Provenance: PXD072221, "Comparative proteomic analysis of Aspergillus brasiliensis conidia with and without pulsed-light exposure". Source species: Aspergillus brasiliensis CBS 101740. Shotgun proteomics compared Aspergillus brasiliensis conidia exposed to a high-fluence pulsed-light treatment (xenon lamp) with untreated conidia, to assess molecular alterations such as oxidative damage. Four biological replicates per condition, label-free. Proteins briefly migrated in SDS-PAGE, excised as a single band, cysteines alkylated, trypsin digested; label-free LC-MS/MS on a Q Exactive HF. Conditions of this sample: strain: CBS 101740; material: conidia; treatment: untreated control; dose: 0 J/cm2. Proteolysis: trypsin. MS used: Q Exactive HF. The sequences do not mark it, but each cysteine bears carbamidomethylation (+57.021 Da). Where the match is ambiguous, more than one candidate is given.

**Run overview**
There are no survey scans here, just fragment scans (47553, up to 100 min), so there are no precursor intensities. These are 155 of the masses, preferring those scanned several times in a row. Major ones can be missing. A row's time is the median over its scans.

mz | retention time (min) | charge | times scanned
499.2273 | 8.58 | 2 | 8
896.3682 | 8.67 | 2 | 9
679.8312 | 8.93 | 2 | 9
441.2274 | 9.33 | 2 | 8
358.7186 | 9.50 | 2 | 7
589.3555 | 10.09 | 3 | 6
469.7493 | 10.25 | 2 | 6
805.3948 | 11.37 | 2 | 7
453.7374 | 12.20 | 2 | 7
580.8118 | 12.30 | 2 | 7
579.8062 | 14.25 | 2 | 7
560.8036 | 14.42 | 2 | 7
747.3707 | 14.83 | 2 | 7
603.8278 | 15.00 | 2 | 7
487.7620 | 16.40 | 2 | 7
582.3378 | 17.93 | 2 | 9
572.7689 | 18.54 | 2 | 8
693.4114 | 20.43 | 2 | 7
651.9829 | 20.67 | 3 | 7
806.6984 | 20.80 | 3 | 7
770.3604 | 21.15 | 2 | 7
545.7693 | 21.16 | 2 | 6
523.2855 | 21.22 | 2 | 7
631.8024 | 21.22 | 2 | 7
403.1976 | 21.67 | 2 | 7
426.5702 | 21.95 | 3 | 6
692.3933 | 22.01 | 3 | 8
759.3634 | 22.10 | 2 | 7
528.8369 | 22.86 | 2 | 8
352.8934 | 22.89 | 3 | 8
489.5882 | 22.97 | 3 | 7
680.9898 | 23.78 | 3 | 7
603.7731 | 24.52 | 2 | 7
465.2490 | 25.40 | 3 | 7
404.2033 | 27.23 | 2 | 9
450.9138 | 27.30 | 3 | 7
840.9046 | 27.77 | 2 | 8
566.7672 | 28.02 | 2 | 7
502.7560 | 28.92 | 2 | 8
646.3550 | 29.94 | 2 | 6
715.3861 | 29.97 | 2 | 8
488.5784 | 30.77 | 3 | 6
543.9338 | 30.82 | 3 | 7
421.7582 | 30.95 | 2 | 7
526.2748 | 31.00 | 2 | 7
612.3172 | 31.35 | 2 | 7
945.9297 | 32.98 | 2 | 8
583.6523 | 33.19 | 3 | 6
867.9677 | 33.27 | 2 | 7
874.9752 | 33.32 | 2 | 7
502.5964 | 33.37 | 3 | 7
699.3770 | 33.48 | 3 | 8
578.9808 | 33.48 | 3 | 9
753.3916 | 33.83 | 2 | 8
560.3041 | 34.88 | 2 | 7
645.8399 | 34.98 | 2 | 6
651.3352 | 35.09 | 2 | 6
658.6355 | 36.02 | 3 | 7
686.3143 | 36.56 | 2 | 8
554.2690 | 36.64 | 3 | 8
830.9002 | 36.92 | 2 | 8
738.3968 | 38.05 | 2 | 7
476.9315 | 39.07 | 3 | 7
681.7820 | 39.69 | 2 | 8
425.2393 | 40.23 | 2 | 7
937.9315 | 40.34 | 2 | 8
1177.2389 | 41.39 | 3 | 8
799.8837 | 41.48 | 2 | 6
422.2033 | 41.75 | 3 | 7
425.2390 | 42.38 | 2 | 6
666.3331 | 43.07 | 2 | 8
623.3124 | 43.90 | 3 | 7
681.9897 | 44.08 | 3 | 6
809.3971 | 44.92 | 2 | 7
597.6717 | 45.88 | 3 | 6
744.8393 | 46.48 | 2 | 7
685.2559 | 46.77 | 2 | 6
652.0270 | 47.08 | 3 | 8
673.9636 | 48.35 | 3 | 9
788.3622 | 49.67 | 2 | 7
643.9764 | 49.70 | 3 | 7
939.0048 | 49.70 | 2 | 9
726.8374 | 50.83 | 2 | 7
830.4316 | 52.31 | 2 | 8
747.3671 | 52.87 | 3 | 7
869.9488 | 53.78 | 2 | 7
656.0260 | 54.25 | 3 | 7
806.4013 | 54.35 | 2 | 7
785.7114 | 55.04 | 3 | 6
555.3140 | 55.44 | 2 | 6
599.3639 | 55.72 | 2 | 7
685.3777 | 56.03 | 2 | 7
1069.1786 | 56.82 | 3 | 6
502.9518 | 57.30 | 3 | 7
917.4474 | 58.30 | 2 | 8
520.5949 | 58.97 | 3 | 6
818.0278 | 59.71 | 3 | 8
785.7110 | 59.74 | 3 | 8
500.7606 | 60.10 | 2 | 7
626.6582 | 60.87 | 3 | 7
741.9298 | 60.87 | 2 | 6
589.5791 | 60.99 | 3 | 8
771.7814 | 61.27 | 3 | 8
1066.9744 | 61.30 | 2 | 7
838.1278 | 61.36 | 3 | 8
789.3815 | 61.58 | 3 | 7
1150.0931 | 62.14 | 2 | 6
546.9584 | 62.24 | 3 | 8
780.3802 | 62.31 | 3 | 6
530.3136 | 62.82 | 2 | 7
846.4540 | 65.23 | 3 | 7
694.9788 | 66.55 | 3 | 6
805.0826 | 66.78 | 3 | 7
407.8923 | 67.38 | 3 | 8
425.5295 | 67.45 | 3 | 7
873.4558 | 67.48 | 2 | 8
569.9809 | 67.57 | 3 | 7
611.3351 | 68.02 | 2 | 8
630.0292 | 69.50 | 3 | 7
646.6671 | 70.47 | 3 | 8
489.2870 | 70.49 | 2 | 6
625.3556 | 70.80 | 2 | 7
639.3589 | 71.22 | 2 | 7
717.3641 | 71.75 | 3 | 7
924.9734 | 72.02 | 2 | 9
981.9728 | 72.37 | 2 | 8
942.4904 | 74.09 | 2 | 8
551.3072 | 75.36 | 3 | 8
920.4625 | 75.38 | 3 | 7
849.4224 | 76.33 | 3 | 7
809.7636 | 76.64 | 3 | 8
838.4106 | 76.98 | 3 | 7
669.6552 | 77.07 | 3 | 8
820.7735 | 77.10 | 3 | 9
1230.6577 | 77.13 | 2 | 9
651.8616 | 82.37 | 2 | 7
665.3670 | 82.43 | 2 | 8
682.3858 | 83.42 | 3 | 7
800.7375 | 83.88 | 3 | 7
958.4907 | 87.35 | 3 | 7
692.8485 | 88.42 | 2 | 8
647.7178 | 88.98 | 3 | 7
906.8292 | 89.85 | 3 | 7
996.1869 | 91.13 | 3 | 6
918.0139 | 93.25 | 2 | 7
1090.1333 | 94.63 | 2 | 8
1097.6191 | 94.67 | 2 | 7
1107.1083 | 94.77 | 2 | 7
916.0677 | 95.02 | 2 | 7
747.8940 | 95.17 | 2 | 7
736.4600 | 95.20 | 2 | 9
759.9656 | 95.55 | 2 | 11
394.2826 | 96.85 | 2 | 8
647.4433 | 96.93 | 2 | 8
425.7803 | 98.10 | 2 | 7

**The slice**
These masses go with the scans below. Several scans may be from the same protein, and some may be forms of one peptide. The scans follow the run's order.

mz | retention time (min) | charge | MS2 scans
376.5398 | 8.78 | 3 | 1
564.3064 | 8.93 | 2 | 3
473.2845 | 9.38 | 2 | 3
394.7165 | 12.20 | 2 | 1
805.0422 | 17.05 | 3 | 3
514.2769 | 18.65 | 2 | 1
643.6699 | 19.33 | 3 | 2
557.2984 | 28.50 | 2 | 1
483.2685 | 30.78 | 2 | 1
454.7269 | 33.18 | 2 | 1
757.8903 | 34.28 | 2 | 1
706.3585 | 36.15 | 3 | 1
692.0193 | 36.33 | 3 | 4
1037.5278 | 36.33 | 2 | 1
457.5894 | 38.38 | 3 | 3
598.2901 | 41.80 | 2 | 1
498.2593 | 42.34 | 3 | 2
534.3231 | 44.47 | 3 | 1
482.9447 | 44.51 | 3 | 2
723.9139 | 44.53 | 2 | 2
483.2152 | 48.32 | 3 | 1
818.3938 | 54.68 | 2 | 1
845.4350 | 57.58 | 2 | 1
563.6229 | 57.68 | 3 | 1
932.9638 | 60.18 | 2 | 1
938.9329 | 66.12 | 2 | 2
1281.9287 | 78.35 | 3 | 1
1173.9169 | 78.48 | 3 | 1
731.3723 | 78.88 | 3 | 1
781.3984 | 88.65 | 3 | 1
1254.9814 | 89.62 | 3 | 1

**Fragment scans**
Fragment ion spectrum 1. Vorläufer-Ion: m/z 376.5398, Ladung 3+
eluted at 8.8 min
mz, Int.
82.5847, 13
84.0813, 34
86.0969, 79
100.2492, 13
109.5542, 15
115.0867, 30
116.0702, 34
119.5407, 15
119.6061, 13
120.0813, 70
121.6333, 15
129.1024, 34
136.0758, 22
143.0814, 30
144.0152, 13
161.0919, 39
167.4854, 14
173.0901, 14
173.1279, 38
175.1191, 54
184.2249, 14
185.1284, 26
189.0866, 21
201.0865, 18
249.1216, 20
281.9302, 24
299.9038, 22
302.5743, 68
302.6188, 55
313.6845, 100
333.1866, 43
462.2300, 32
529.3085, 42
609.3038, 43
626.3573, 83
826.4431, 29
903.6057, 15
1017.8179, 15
Hits:
  TSIAEPPKER - 99%
Peak identities:
| m/z | ion |
|---|---|
| 84.0813 | imm(K-NH3) |
| 86.0969 | imm(L/I) |
| 161.0919 | a_2+ |
| 175.1191 | y_1+ |
| 189.0866 | b_2+ |
| 313.6845 | y_5++ |
| 529.3085 | y_4+ |
| 626.3573 | y_5+ |
| 826.4431 | y_7+ |

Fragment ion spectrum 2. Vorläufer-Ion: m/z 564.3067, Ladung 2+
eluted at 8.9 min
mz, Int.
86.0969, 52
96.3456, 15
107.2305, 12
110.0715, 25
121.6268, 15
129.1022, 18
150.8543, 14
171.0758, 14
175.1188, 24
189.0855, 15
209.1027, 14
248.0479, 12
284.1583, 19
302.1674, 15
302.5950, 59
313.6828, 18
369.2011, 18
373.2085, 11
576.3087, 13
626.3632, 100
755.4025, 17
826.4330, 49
The same neutral mass as scan 1, at another charge and at about the same time. The peaks in common include scan 1's b_2+, y_1+, y_5+, y_5++ and y_7+.
Hits:
  TSIAEPPKER - 99%
Peak identities:
| m/z | ion |
|---|---|
| 86.0969 | imm(L/I) |
| 171.0758 | b_2-H2O+ |
| 175.1188 | y_1+ |
| 189.0855 | b_2+ |
| 284.1583 | b_3-H2O+ |
| 302.1674 | b_3+ |
| 313.6828 | y_5++ |
| 369.2011 | y_6-H2O++ |
| 373.2085 | b_4+ |
| 626.3632 | y_5+ |
| 755.4025 | y_6+ |
| 826.4330 | y_7+ |

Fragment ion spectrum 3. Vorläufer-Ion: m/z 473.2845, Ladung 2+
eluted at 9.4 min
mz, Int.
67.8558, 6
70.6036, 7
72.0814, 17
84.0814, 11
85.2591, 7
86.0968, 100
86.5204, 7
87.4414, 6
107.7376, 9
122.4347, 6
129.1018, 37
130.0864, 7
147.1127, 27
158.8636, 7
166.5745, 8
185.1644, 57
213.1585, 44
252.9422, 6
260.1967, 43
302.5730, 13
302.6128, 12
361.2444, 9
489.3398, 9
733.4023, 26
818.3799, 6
Hits:
  IVEDKLTK - 98%
Peak identities:
| m/z | ion |
|---|---|
| 72.0814 | imm(V) |
| 84.0814 | imm(K-NH3) |
| 86.0968 | imm(L/I) |
| 129.1018 | y_1-H2O+ |
| 130.0864 | y_1-NH3+ |
| 147.1127 | y_1+ |
| 185.1644 | a_2+ |
| 213.1585 | b_2+ |
| 361.2444 | y_3+ |
| 489.3398 | y_4+ |
| 733.4023 | y_6+ |

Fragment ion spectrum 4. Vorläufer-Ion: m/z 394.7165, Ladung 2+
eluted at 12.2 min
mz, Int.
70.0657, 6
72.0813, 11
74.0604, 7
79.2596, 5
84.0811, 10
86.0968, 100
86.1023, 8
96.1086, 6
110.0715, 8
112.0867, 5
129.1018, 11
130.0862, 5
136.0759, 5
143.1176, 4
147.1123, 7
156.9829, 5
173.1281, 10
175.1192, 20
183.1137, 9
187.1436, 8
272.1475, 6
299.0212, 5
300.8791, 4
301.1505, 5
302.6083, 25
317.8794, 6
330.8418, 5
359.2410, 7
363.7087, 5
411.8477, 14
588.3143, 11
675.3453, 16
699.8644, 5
Hits:
  ISNDLAR - 75%
Peak identities:
| m/z | ion |
|---|---|
| 86.0968 | imm(L/I) |
| 112.0867 | imm(R-NH3) |
| 173.1281 | a_2+ |
| 175.1192 | y_1+ |
| 183.1137 | b_2-H2O+ |
| 359.2410 | y_3+ |
| 588.3143 | y_5+ |
| 675.3453 | y_6+ |

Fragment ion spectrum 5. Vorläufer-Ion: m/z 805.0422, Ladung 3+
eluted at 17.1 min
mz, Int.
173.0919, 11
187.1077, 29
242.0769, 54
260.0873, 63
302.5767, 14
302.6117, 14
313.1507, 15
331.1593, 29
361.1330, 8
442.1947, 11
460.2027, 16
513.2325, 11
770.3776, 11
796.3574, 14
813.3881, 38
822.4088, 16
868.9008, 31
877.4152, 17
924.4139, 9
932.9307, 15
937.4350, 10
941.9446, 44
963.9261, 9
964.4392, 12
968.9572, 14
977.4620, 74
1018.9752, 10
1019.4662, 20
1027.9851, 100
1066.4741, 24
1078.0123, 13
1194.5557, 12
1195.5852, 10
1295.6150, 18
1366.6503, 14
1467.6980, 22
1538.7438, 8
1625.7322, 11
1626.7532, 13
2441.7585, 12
Hits:
  GSDVTAEQSATATKEDNERFEK - 99%
Peak identities:
| m/z | ion |
|---|---|
| 173.0919 | int. TA |
| 242.0769 | b_3-H2O+ |
| 260.0873 | b_3+ |
| 331.1593 | int. SATA |
| 442.1947 | b_5-H2O+ |
| 460.2027 | b_5+ |
| 513.2325 | b_6-H2O+ |
| 796.3574 | b_16++ |
| 813.3881 | y_14++ |
| 822.4088 | y_6+ |
| 868.9008 | y_15-NH3++ |
| 877.4152 | y_15++ |
| 932.9307 | y_16-H2O++ |
| 937.4350 | y_7+ |
| 941.9446 | y_16++ |
| 968.9572 | y_17-NH3++ |
| 977.4620 | y_17++ |
| 1018.9752 | y_18-H2O++ |
| 1019.4662 | y_18-NH3++ |
| 1027.9851 | y_18++ |
| 1066.4741 | y_8+ |
| 1194.5557 | y_9+ |
| 1295.6150 | y_10+ |
| 1366.6503 | y_11+ |
| 1467.6980 | y_12+ |
| 1538.7438 | y_13+ |

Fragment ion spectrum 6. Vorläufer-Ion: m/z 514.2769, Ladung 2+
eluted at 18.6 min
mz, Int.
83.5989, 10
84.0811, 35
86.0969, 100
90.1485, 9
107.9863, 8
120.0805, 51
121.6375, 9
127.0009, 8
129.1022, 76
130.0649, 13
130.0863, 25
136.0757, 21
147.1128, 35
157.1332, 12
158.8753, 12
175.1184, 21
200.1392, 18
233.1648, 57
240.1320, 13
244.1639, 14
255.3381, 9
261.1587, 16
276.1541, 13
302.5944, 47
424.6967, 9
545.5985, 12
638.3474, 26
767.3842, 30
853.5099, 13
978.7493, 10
Hits:
  LFEYAKEK - 75%
Peak identities:
| m/z | ion |
|---|---|
| 84.0811 | imm(K-NH3) |
| 86.0969 | imm(L/I) |
| 120.0805 | imm(F) |
| 129.1022 | y_1-H2O+ |
| 130.0863 | y_1-NH3+ |
| 136.0757 | imm(Y) |
| 147.1128 | y_1+ |
| 200.1392 | int. AK |
| 233.1648 | a_2+ |
| 261.1587 | b_2+ |
| 276.1541 | y_2+ |
| 638.3474 | y_5+ |
| 767.3842 | y_6+ |

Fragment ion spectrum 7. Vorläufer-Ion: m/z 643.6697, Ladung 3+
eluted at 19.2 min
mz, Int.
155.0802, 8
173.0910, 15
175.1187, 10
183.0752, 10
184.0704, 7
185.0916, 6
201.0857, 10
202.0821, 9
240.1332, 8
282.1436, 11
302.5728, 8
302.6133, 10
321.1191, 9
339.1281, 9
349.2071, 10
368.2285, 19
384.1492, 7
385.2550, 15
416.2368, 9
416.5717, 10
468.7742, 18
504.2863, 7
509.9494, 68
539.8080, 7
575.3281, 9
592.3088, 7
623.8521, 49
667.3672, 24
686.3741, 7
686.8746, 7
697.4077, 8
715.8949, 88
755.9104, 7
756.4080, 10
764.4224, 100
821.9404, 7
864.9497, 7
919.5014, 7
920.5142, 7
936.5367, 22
Hits:
  EASNPPSPAAAPAAPATRPR - 99%
Peak identities:
| m/z | ion |
|---|---|
| 173.0910 | a_2+ |
| 175.1187 | y_1+ |
| 183.0752 | b_2-H2O+ |
| 184.0704 | int. SN-H2O |
| 185.0916 | int. PS |
| 201.0857 | b_2+ |
| 202.0821 | int. SN |
| 240.1332 | int. PAA |
| 282.1436 | int. PPS |
| 349.2071 | y_6++ |
| 384.1492 | b_4-H2O+ |
| 468.7742 | y_9++ |
| 504.2863 | y_10++ |
| 539.8080 | y_11++ |
| 575.3281 | y_12++ |
| 623.8521 | y_13++ |
| 667.3672 | y_14++ |
| 697.4077 | y_6+ |
| 715.8949 | y_15++ |
| 755.9104 | y_16-NH3++ |
| 756.4080 | y_16-NH3++ 13C |
| 764.4224 | y_16++ |
| 864.9497 | y_18++ |
| 919.5014 | y_9-NH3+ |
| 936.5367 | y_9+ |

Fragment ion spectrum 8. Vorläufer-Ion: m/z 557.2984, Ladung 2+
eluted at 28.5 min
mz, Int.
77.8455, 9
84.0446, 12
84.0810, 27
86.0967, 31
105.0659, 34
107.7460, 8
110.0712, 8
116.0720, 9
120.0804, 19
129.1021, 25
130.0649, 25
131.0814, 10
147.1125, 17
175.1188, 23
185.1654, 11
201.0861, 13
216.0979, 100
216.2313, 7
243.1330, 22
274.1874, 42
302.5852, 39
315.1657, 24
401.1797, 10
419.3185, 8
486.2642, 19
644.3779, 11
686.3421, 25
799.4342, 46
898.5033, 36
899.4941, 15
Hits:
  SQVIAEPDVR - 99%
Peak identities:
| m/z | ion |
|---|---|
| 84.0446 | imm(E-H2O) |
| 86.0967 | imm(L/I) |
| 175.1188 | y_1+ |
| 201.0861 | int. AE |
| 216.0979 | b_2+ |
| 274.1874 | y_2+ |
| 315.1657 | b_3+ |
| 486.2642 | y_4+ |
| 686.3421 | y_6+ |
| 799.4342 | y_7+ |
| 898.5033 | y_8+ |

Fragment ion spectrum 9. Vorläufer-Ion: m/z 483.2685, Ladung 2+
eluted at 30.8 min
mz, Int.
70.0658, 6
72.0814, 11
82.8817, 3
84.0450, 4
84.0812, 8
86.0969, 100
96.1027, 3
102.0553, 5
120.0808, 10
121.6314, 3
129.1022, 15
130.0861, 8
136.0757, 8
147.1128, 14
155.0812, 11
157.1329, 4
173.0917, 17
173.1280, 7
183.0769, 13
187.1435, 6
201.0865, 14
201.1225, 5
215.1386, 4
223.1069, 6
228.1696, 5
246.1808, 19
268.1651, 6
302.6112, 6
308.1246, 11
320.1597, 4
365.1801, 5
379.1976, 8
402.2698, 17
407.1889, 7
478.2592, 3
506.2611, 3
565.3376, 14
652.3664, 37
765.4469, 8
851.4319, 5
Hits:
  EAISYGVVK - 99%
Peak identities:
| m/z | ion |
|---|---|
| 72.0814 | imm(V) |
| 84.0450 | imm(E-H2O) |
| 84.0812 | imm(K-NH3) |
| 86.0969 | imm(L/I) |
| 102.0553 | a_1+ |
| 129.1022 | y_1-H2O+ |
| 130.0861 | y_1-NH3+ |
| 136.0757 | imm(Y) |
| 147.1128 | y_1+ |
| 173.0917 | a_2+ |
| 173.1280 | int. IS-CO |
| 183.0769 | b_2-H2O+ |
| 201.0865 | b_2+ |
| 201.1225 | int. IS |
| 228.1696 | y_2-H2O+ |
| 246.1808 | y_2+ |
| 308.1246 | int. SYG |
| 320.1597 | int. YGV |
| 402.2698 | y_4+ |
| 407.1889 | int. SYGV |
| 565.3376 | y_5+ |
| 652.3664 | y_6+ |
| 765.4469 | y_7+ |

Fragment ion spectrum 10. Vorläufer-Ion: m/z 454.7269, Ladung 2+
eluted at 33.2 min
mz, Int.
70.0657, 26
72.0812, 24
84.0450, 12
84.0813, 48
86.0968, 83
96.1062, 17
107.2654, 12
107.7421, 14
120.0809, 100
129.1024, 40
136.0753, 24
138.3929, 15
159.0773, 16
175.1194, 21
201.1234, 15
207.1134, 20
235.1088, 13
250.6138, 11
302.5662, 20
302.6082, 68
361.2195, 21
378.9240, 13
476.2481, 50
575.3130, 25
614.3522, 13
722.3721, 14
Hits:
  ADFVDSVR - 99%
Peak identities:
| m/z | ion |
|---|---|
| 72.0812 | imm(V) |
| 120.0809 | imm(F) |
| 159.0773 | a_2+ |
| 175.1194 | y_1+ |
| 361.2195 | y_3+ |
| 476.2481 | y_4+ |
| 575.3130 | y_5+ |
| 722.3721 | y_6+ |

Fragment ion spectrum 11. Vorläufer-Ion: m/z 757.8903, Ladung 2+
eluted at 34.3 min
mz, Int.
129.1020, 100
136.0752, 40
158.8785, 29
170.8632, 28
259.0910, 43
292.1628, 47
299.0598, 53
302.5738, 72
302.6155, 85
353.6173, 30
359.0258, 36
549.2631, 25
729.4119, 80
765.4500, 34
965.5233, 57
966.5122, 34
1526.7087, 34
Hits:
  EEYKEAISYGVVK - 90%
Peak identities:
| m/z | ion |
|---|---|
| 129.1020 | y_1-H2O+ |
| 136.0752 | imm(Y) |
| 259.0910 | b_2+ |
| 765.4500 | y_7+ |
| 965.5233 | y_9+ |

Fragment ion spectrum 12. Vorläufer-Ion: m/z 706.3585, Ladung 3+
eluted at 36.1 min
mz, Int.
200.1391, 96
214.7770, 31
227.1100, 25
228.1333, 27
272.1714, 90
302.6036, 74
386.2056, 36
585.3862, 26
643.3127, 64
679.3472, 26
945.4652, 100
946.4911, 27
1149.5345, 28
Hits:
  NLTVERFEIDEKGQGEPR - 60%
Peak identities:
| m/z | ion |
|---|---|
| 200.1391 | a_2+ |
| 228.1333 | b_2+ |
| 272.1714 | y_2+ |
| 386.2056 | y_7++ |
| 643.3127 | y_6+ |
| 945.4652 | y_16++ |

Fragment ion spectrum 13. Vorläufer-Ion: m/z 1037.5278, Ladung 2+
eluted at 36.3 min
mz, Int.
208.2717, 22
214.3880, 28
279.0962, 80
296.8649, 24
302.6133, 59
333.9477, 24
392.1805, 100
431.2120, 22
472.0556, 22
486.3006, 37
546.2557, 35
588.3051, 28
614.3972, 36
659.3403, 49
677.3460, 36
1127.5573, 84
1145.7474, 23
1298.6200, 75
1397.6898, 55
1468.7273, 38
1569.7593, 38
Hits:
  DYLLTAVGNPDGEDKPNKK - 99%
Peak identities:
| m/z | ion |
|---|---|
| 279.0962 | b_2+ |
| 392.1805 | b_3+ |
| 486.3006 | y_4+ |
| 588.3051 | b_5-H2O+ |
| 614.3972 | y_5+ |
| 659.3403 | b_6-H2O+ |
| 677.3460 | b_6+ |
| 1127.5573 | y_10+ |
| 1298.6200 | y_12+ |
| 1397.6898 | y_13+ |
| 1468.7273 | y_14+ |
| 1569.7593 | y_15+ |

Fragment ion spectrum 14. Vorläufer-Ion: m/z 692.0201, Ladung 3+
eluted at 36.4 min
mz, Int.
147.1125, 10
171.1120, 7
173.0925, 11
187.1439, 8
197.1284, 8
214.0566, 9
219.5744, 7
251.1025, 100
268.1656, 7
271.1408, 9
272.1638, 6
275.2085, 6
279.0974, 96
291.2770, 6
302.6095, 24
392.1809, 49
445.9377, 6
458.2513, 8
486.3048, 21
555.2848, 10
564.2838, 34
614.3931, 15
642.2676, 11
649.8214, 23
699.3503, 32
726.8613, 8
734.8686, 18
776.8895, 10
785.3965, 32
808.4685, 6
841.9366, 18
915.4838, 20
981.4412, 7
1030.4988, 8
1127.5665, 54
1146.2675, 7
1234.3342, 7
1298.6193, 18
The same neutral mass as scan 13, in a different charge state and at about the same time. Recurring here: scan 13's b_2+, b_3+, y_4+, y_5+, y_10+ and y_12+.
Hits:
  DYLLTAVGNPDGEDKPNKK - 99%
Peak identities:
| m/z | ion |
|---|---|
| 147.1125 | y_1+ |
| 171.1120 | int. AV |
| 173.0925 | int. TA |
| 251.1025 | a_2+ |
| 271.1408 | int. VGN |
| 275.2085 | y_2+ |
| 279.0974 | b_2+ |
| 392.1809 | b_3+ |
| 458.2513 | y_8++ |
| 486.3048 | y_4+ |
| 555.2848 | y_10-H2O++ |
| 564.2838 | y_10++ |
| 614.3931 | y_5+ |
| 642.2676 | int. PDGEDK |
| 649.8214 | y_12++ |
| 699.3503 | y_13++ |
| 734.8686 | y_14++ |
| 776.8895 | y_15-NH3++ |
| 785.3965 | y_15++ |
| 841.9366 | y_16++ |
| 915.4838 | y_8+ |
| 1030.4988 | y_9+ |
| 1127.5665 | y_10+ |
| 1298.6193 | y_12+ |

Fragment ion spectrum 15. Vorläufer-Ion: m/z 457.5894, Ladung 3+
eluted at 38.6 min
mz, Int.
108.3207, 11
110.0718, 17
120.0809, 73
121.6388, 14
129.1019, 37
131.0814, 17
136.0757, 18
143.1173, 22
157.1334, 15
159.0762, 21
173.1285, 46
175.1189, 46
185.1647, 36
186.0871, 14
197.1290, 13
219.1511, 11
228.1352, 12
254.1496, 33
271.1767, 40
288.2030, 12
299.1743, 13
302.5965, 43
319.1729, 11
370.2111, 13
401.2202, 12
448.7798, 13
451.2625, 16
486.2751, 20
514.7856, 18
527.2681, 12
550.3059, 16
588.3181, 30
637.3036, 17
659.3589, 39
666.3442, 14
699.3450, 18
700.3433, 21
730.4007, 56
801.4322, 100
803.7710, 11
Hits:
  ASIAGGIAAAHYIR - 99%
Peak identities:
| m/z | ion |
|---|---|
| 110.0718 | imm(H) |
| 131.0814 | a_2+ |
| 136.0757 | imm(Y) |
| 159.0762 | b_2+ |
| 175.1189 | y_1+ |
| 186.0871 | int. AGG |
| 228.1352 | int. GGI |
| 254.1496 | b_3-H2O+ |
| 271.1767 | y_2-NH3+ |
| 288.2030 | y_2+ |
| 401.2202 | y_7++ |
| 451.2625 | y_3+ |
| 486.2751 | y_9++ |
| 514.7856 | y_10++ |
| 550.3059 | y_11++ |
| 588.3181 | y_4+ |
| 659.3589 | y_5+ |
| 730.4007 | y_6+ |
| 801.4322 | y_7+ |

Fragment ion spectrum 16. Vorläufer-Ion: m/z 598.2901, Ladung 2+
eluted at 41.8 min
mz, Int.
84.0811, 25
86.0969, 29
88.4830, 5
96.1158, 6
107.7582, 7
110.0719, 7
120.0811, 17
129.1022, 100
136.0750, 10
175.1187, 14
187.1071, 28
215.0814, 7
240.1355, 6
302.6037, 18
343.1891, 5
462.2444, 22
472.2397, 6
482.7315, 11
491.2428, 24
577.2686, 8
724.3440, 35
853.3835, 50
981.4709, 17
Hits:
  DVKEFDWTR - 99%
Peak identities:
| m/z | ion |
|---|---|
| 84.0811 | imm(K-NH3) |
| 120.0811 | imm(F) |
| 175.1187 | y_1+ |
| 187.1071 | a_2+ |
| 462.2444 | y_3+ |
| 472.2397 | b_4+ |
| 482.7315 | y_7-NH3++ |
| 491.2428 | y_7++ |
| 577.2686 | y_4+ |
| 724.3440 | y_5+ |
| 853.3835 | y_6+ |
| 981.4709 | y_7+ |

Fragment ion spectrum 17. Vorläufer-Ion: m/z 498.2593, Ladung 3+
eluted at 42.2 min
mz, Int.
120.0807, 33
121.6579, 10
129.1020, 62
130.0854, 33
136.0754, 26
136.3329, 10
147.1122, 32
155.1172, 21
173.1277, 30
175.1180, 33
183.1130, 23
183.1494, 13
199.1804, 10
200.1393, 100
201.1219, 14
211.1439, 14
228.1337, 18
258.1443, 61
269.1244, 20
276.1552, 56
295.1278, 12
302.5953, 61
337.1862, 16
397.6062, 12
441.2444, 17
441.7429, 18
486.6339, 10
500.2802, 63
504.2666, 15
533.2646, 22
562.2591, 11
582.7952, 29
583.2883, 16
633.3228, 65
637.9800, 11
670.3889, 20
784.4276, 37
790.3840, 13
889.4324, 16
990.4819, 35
Hits:
  NLTVERFEIDEK - 99%
Peak identities:
| m/z | ion |
|---|---|
| 120.0807 | imm(F) |
| 129.1020 | y_1-H2O+ |
| 130.0854 | y_1-NH3+ |
| 147.1122 | y_1+ |
| 173.1277 | int. TV-CO |
| 183.1130 | int. TV-H2O |
| 200.1393 | a_2+ |
| 201.1219 | int. TV |
| 228.1337 | b_2+ |
| 258.1443 | y_2-H2O+ |
| 276.1552 | y_2+ |
| 504.2666 | y_4+ |
| 533.2646 | y_8++ |
| 562.2591 | int. ERFE |
| 582.7952 | y_9++ |
| 633.3228 | y_10++ |

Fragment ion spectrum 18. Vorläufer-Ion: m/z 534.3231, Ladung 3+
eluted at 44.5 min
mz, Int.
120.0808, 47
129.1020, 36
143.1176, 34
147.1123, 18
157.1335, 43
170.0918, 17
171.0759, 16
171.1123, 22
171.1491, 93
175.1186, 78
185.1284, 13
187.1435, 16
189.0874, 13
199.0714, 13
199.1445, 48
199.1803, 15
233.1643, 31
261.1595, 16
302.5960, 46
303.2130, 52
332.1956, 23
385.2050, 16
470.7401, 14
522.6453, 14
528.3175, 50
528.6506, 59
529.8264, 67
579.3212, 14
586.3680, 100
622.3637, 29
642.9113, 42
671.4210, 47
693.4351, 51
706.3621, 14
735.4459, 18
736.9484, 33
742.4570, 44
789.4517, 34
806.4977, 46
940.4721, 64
Hits:
  QSTLLLRPLFEKR - 99%
Peak identities:
| m/z | ion |
|---|---|
| 120.0808 | imm(F) |
| 171.0759 | int. ST-H2O |
| 175.1186 | y_1+ |
| 189.0874 | int. ST |
| 199.0714 | b_2-NH3+ |
| 233.1643 | int. LF-CO |
| 261.1595 | int. LF |
| 303.2130 | y_2+ |
| 528.3175 | p-H2O+++ |
| 528.6506 | p-NH3+++ |
| 529.8264 | y_8++ |
| 579.3212 | y_4+ |
| 586.3680 | y_9++ |
| 642.9113 | y_10++ |
| 693.4351 | y_11++ |
| 736.9484 | y_12++ |
| 789.4517 | y_6+ |

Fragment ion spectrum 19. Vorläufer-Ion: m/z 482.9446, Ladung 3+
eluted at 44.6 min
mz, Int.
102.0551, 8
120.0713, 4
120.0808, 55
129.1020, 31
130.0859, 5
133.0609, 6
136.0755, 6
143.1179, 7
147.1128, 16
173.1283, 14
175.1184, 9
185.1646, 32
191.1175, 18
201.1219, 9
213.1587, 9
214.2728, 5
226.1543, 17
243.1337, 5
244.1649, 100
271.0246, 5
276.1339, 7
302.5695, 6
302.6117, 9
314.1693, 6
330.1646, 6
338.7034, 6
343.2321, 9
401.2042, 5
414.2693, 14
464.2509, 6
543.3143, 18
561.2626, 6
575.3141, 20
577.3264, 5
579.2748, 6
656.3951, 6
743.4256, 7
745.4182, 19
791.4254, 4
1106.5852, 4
Hits:
  VIKDTFSLEAVPK - 99%
Peak identities:
| m/z | ion |
|---|---|
| 102.0551 | imm(E) |
| 120.0808 | imm(F) |
| 129.1020 | y_1-H2O+ |
| 130.0859 | y_1-NH3+ |
| 147.1128 | y_1+ |
| 173.1283 | int. SL-CO |
| 185.1646 | a_2+ |
| 201.1219 | int. SL |
| 213.1587 | b_2+ |
| 226.1543 | y_2-H2O+ |
| 243.1337 | int. LE |
| 244.1649 | y_2+ |
| 314.1693 | int. LEA |
| 330.1646 | int. SLE |
| 343.2321 | y_3+ |
| 401.2042 | int. SLEA |
| 414.2693 | y_4+ |
| 543.3143 | y_5+ |
| 656.3951 | y_6+ |
| 743.4256 | y_7+ |
| 791.4254 | b_7+ |

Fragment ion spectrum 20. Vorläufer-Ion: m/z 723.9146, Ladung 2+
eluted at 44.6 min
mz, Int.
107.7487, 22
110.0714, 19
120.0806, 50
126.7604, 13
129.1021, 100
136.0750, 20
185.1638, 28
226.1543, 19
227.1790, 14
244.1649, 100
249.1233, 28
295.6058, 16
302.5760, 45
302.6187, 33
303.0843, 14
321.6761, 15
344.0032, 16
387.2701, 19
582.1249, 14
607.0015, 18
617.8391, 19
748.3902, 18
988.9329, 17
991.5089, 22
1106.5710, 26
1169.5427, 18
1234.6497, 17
Hits:
  VIKDTFSLEAVPK - 90%
Peak identities:
| m/z | ion |
|---|---|
| 120.0806 | imm(F) |
| 129.1021 | y_1-H2O+ |
| 185.1638 | a_2+ |
| 226.1543 | y_2-H2O+ |
| 244.1649 | y_2+ |
| 617.8391 | y_11++ |
| 1106.5710 | y_10+ |
| 1234.6497 | y_11+ |

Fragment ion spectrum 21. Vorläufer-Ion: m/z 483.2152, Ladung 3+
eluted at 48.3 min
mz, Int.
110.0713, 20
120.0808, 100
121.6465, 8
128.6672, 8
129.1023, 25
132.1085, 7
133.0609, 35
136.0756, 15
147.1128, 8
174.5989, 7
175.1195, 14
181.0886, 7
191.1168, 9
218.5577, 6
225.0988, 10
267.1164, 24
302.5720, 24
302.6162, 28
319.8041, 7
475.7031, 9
Hits: none found

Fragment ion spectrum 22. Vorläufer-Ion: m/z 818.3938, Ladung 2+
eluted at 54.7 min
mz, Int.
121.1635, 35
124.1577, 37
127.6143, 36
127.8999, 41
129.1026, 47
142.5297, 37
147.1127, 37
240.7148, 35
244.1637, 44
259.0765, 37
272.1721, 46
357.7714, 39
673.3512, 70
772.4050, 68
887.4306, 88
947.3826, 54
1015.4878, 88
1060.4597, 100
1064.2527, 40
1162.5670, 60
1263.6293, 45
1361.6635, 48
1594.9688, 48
Hits:
  STSPTFQDVWSQPR - 99%
Peak identities:
| m/z | ion |
|---|---|
| 272.1721 | y_2+ |
| 673.3512 | y_5+ |
| 772.4050 | y_6+ |
| 887.4306 | y_7+ |
| 1015.4878 | y_8+ |
| 1162.5670 | y_9+ |
| 1263.6293 | y_10+ |

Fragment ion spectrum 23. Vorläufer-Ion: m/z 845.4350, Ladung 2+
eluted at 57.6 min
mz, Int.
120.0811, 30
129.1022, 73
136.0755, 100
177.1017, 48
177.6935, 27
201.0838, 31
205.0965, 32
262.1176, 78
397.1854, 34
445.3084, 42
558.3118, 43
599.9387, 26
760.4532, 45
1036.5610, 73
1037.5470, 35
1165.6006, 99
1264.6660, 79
Hits:
  GFGYVEFETVDGLKK with an M+1 precursor - 99%
Peak identities:
| m/z | ion |
|---|---|
| 120.0811 | imm(F) |
| 129.1022 | y_1-H2O+ |
| 136.0755 | imm(Y) |
| 177.1017 | a_2+ |
| 205.0965 | b_2+ |
| 262.1176 | b_3+ |
| 445.3084 | y_4+ |
| 760.4532 | y_7+ |
| 1036.5610 | y_9+ |
| 1165.6006 | y_10+ |
| 1264.6660 | y_11+ |

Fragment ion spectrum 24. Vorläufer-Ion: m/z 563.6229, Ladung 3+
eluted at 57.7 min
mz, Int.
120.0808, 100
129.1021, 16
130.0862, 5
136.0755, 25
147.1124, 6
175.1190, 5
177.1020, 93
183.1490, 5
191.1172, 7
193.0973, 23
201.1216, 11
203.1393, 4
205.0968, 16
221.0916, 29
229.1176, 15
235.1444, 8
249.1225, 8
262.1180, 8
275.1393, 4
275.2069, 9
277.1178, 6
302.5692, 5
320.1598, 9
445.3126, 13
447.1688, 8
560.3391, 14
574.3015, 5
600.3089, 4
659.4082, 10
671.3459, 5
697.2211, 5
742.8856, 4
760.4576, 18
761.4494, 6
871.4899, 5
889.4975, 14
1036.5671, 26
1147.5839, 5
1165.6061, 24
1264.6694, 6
Hits:
  GFGYVEFETVDGLKK - 99%
Peak identities:
| m/z | ion |
|---|---|
| 120.0808 | imm(F) |
| 129.1021 | y_1-H2O+ |
| 130.0862 | y_1-NH3+ |
| 136.0755 | imm(Y) |
| 147.1124 | y_1+ |
| 177.1020 | a_2+ |
| 193.0973 | int. GY-CO |
| 201.1216 | int. TV |
| 205.0968 | b_2+ |
| 221.0916 | int. GY |
| 229.1176 | int. VE |
| 249.1225 | int. EF-CO |
| 262.1180 | b_3+ |
| 275.2069 | y_2+ |
| 277.1178 | int. EF |
| 320.1598 | int. GYV |
| 445.3126 | y_4+ |
| 560.3391 | y_5+ |
| 574.3015 | y_10-H2O++ |
| 659.4082 | y_6+ |
| 742.8856 | y_13++ |
| 760.4576 | y_7+ |
| 871.4899 | y_8-H2O+ |
| 889.4975 | y_8+ |
| 1036.5671 | y_9+ |
| 1165.6061 | y_10+ |
| 1264.6694 | y_11+ |

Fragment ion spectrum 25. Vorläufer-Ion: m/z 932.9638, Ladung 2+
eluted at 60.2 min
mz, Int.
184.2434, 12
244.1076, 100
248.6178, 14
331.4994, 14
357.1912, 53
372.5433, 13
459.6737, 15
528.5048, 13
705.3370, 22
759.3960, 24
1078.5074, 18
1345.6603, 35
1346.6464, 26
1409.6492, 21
Hits:
  GWIVPAYTM(+15.99)APNSNSLK - 90%
Peak identities:
| m/z | ion |
|---|---|
| 244.1076 | b_2+ |
| 357.1912 | b_3+ |
| 705.3370 | y_13++ |
| 759.3960 | y_7+ |
| 1078.5074 | y_10+ |
| 1345.6603 | y_13-CH4SO+ |
| 1409.6492 | y_13+ |

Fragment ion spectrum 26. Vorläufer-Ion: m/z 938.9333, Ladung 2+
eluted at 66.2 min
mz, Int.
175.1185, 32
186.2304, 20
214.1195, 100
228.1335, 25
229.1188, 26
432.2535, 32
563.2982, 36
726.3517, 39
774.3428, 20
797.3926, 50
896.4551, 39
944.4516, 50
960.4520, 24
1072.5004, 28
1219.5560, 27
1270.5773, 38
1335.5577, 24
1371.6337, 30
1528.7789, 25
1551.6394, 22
Hits:
  VNLDTDM(+15.99)QFAYMSGIR - 99%
Peak identities:
| m/z | ion |
|---|---|
| 175.1185 | y_1+ |
| 214.1195 | b_2+ |
| 228.1335 | int. NL |
| 229.1188 | int. LD |
| 432.2535 | y_4+ |
| 563.2982 | y_5+ |
| 726.3517 | y_6+ |
| 797.3926 | y_7+ |
| 944.4516 | y_8+ |
| 1219.5560 | y_10+ |
| 1270.5773 | y_11-CH4SO+ |
| 1371.6337 | y_12-CH4SO+ |

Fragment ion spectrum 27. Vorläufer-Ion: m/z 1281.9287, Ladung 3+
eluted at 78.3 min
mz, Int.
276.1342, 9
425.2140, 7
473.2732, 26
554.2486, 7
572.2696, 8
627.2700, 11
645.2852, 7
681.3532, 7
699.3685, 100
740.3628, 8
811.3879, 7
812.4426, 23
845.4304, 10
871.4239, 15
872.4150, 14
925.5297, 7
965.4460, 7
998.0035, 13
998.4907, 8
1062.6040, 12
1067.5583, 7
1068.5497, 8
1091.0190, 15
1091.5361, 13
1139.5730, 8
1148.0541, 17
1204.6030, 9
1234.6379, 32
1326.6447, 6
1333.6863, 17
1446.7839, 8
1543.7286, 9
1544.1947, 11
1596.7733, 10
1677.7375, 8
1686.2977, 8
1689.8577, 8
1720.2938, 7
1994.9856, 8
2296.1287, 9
Hits: unidentified

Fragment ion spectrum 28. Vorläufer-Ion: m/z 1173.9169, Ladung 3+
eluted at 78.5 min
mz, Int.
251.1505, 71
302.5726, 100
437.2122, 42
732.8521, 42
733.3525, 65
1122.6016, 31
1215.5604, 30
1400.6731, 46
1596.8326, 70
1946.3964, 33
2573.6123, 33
Hits:
  LHGEPLFSSHMIDLSEEPVDYNIQTTAAYLK with an M+1 precursor - 60%
Peak identities:
| m/z | ion |
|---|---|
| 251.1505 | b_2+ |
| 437.2122 | b_4+ |
| 732.8521 | b_13++ |
| 733.3525 | b_13++ 13C |
| 1122.6016 | y_10+ |
| 1596.8326 | y_14+ |

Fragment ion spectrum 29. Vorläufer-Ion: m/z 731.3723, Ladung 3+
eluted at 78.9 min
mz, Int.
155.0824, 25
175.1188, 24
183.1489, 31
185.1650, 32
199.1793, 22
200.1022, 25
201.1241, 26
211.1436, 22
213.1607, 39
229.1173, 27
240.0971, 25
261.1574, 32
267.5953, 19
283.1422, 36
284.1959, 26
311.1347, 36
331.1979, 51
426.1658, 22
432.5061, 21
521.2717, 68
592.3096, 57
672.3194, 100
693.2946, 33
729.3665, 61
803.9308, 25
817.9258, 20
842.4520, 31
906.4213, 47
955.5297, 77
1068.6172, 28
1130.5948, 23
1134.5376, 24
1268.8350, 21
Hits:
  EAQQEYFDLILLHAPYGGK - 90%
Peak identities:
| m/z | ion |
|---|---|
| 261.1574 | y_3+ |
| 311.1347 | b_3-H2O+ |
| 426.1658 | int. YFD |
| 521.2717 | y_5+ |
| 592.3096 | y_6+ |
| 729.3665 | y_7+ |
| 803.9308 | y_14++ |
| 842.4520 | y_8+ |
| 955.5297 | y_9+ |
| 1068.6172 | y_10+ |

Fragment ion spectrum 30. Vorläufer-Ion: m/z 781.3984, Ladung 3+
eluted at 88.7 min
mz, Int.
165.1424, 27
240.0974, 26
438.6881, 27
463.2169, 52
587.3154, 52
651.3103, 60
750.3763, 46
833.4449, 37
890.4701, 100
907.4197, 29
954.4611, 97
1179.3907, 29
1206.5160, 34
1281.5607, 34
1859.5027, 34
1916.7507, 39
Hits:
  IADYLAEQLEQLGFVIM(+15.99)SER with an M+1 precursor - 60%
Peak identities:
| m/z | ion |
|---|---|
| 463.2169 | b_4+ |
| 587.3154 | y_5-CH4SO+ |
| 651.3103 | y_5+ |
| 750.3763 | y_6+ |
| 890.4701 | y_8-CH4SO+ |
| 954.4611 | y_8+ |

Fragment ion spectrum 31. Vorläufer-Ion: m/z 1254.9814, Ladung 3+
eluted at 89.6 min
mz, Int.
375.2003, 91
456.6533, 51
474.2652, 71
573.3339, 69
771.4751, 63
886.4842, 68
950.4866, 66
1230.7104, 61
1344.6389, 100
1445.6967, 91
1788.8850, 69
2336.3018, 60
Hits:
  VGFLASVQTPTSITAAQDLATELTDDEVDVVVVAER with an M+3 precursor - 60%
Peak identities:
| m/z | ion |
|---|---|
| 375.2003 | y_3+ |
| 474.2652 | y_4+ |
| 573.3339 | y_5+ |
| 771.4751 | y_7+ |
| 886.4842 | y_8+ |
| 1344.6389 | y_12+ |
| 1445.6967 | y_13+ |
| 1788.8850 | y_16+ |

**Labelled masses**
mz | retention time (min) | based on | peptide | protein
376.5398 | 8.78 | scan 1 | TSIAEPPKER | RRM domain-containing protein (A0A1L9U5H6)
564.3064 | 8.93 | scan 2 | TSIAEPPKER | RRM domain-containing protein (A0A1L9U5H6)
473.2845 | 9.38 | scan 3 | IVEDKLTK | RRM domain-containing protein (A0A1L9U5H6)
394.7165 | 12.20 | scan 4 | ISNDLAR (uncertain) | Catalase (A0A1L9UUP3), if the peptide is right
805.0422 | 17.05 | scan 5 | GSDVTAEQSATATKEDNERFEK | BSD domain-containing protein (A0A1L9UCQ2)
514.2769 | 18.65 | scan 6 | LFEYAKEK (uncertain) | Fructose-bisphosphate aldolase (A0A1L9UX01), if the peptide is right
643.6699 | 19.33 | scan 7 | EASNPPSPAAAPAAPATRPR | RRM domain-containing protein (A0A1L9U5H6)
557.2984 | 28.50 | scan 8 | SQVIAEPDVR | BSD domain-containing protein (A0A1L9UCQ2)
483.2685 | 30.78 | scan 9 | EAISYGVVK | Fructose-bisphosphate aldolase (A0A1L9UX01)
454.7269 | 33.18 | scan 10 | ADFVDSVR | Catalase (A0A1L9UUP3)
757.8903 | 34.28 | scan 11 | EEYKEAISYGVVK | Fructose-bisphosphate aldolase (A0A1L9UX01)
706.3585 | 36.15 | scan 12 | NLTVERFEIDEKGQGEPR (uncertain) | BSD domain-containing protein (A0A1L9UCQ2), if the peptide is right
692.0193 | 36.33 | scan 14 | DYLLTAVGNPDGEDKPNKK | Fructose-bisphosphate aldolase (A0A1L9UX01)
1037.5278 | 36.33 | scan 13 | DYLLTAVGNPDGEDKPNKK | Fructose-bisphosphate aldolase (A0A1L9UX01)
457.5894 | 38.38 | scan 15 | ASIAGGIAAAHYIR | Fructose-bisphosphate aldolase (A0A1L9UX01)
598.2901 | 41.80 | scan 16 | DVKEFDWTR | RRM domain-containing protein (A0A1L9U5H6)
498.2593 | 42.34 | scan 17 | NLTVERFEIDEK | BSD domain-containing protein (A0A1L9UCQ2)
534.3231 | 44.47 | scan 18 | QSTLLLRPLFEKR | BSD domain-containing protein (A0A1L9UCQ2)
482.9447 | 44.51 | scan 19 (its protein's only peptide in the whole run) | VIKDTFSLEAVPK | Transmembrane protein 69 (A0A1L9UH86) (rests on one peptide)
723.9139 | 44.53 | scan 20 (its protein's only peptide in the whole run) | VIKDTFSLEAVPK | Transmembrane protein 69 (A0A1L9UH86) (rests on one peptide)
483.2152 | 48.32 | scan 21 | no label | -
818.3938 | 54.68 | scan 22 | STSPTFQDVWSQPR | Catalase (A0A1L9UUP3)
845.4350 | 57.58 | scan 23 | GFGYVEFETVDGLKK with an M+1 precursor | RRM domain-containing protein (A0A1L9U5H6)
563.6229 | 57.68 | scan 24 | GFGYVEFETVDGLKK | RRM domain-containing protein (A0A1L9U5H6)
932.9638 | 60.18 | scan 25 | GWIVPAYTM(+15.99)APNSNSLK | Glutamate decarboxylase (A0A1L9UNV4)
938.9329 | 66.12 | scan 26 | VNLDTDM(+15.99)QFAYMSGIR | Fructose-bisphosphate aldolase (A0A1L9UX01)
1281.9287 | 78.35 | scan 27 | no label | -
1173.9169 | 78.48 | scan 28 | LHGEPLFSSHMIDLSEEPVDYNIQTTAAYLK with an M+1 precursor (uncertain) | Fructose-bisphosphate aldolase (A0A1L9UX01), if the peptide is right
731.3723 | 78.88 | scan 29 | EAQQEYFDLILLHAPYGGK | D-xylose reductase [NAD(P)H] (A0A1L9UCW6)
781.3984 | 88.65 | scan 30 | IADYLAEQLEQLGFVIM(+15.99)SER with an M+1 precursor (uncertain) | Glutamate decarboxylase (A0A1L9UNV4), if the peptide is right
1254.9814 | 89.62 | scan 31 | VGFLASVQTPTSITAAQDLATELTDDEVDVVVVAER with an M+3 precursor (uncertain) | Catalase (A0A1L9UUP3), if the peptide is right

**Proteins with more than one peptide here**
- Scans 1, 2, 3, 7, 16, 23 and 24: 5 peptides of RRM domain-containing protein (ASPBRDRAFT_59357, A0A1L9U5H6). These scans cover residues 110-117, 121-135, 151-169 and 297-316 of its 496 residues.
- Scans 5, 8, 17 and 18: 4 peptides of BSD domain-containing protein (ASPBRDRAFT_278438, A0A1L9UCQ2). These scans cover residues 46-68, 101-112 and 249-270 of its 357 residues. Scan 12 may belong here too.
- Scans 9, 11, 13, 14, 15 and 26: 5 peptides of Fructose-bisphosphate aldolase (ASPBRDRAFT_115671, A0A1L9UX01). These scans cover residues 82-95, 274-302 and 310-328 of its 360 residues. Scans 6 and 28 may belong here too.
- Scans 10 and 22: 2 peptides of Catalase (ASPBRDRAFT_120160, A0A1L9UUP3). These scans cover residues 467-480 and 700-707 of its 724 residues. Scans 4 and 31 may belong here too.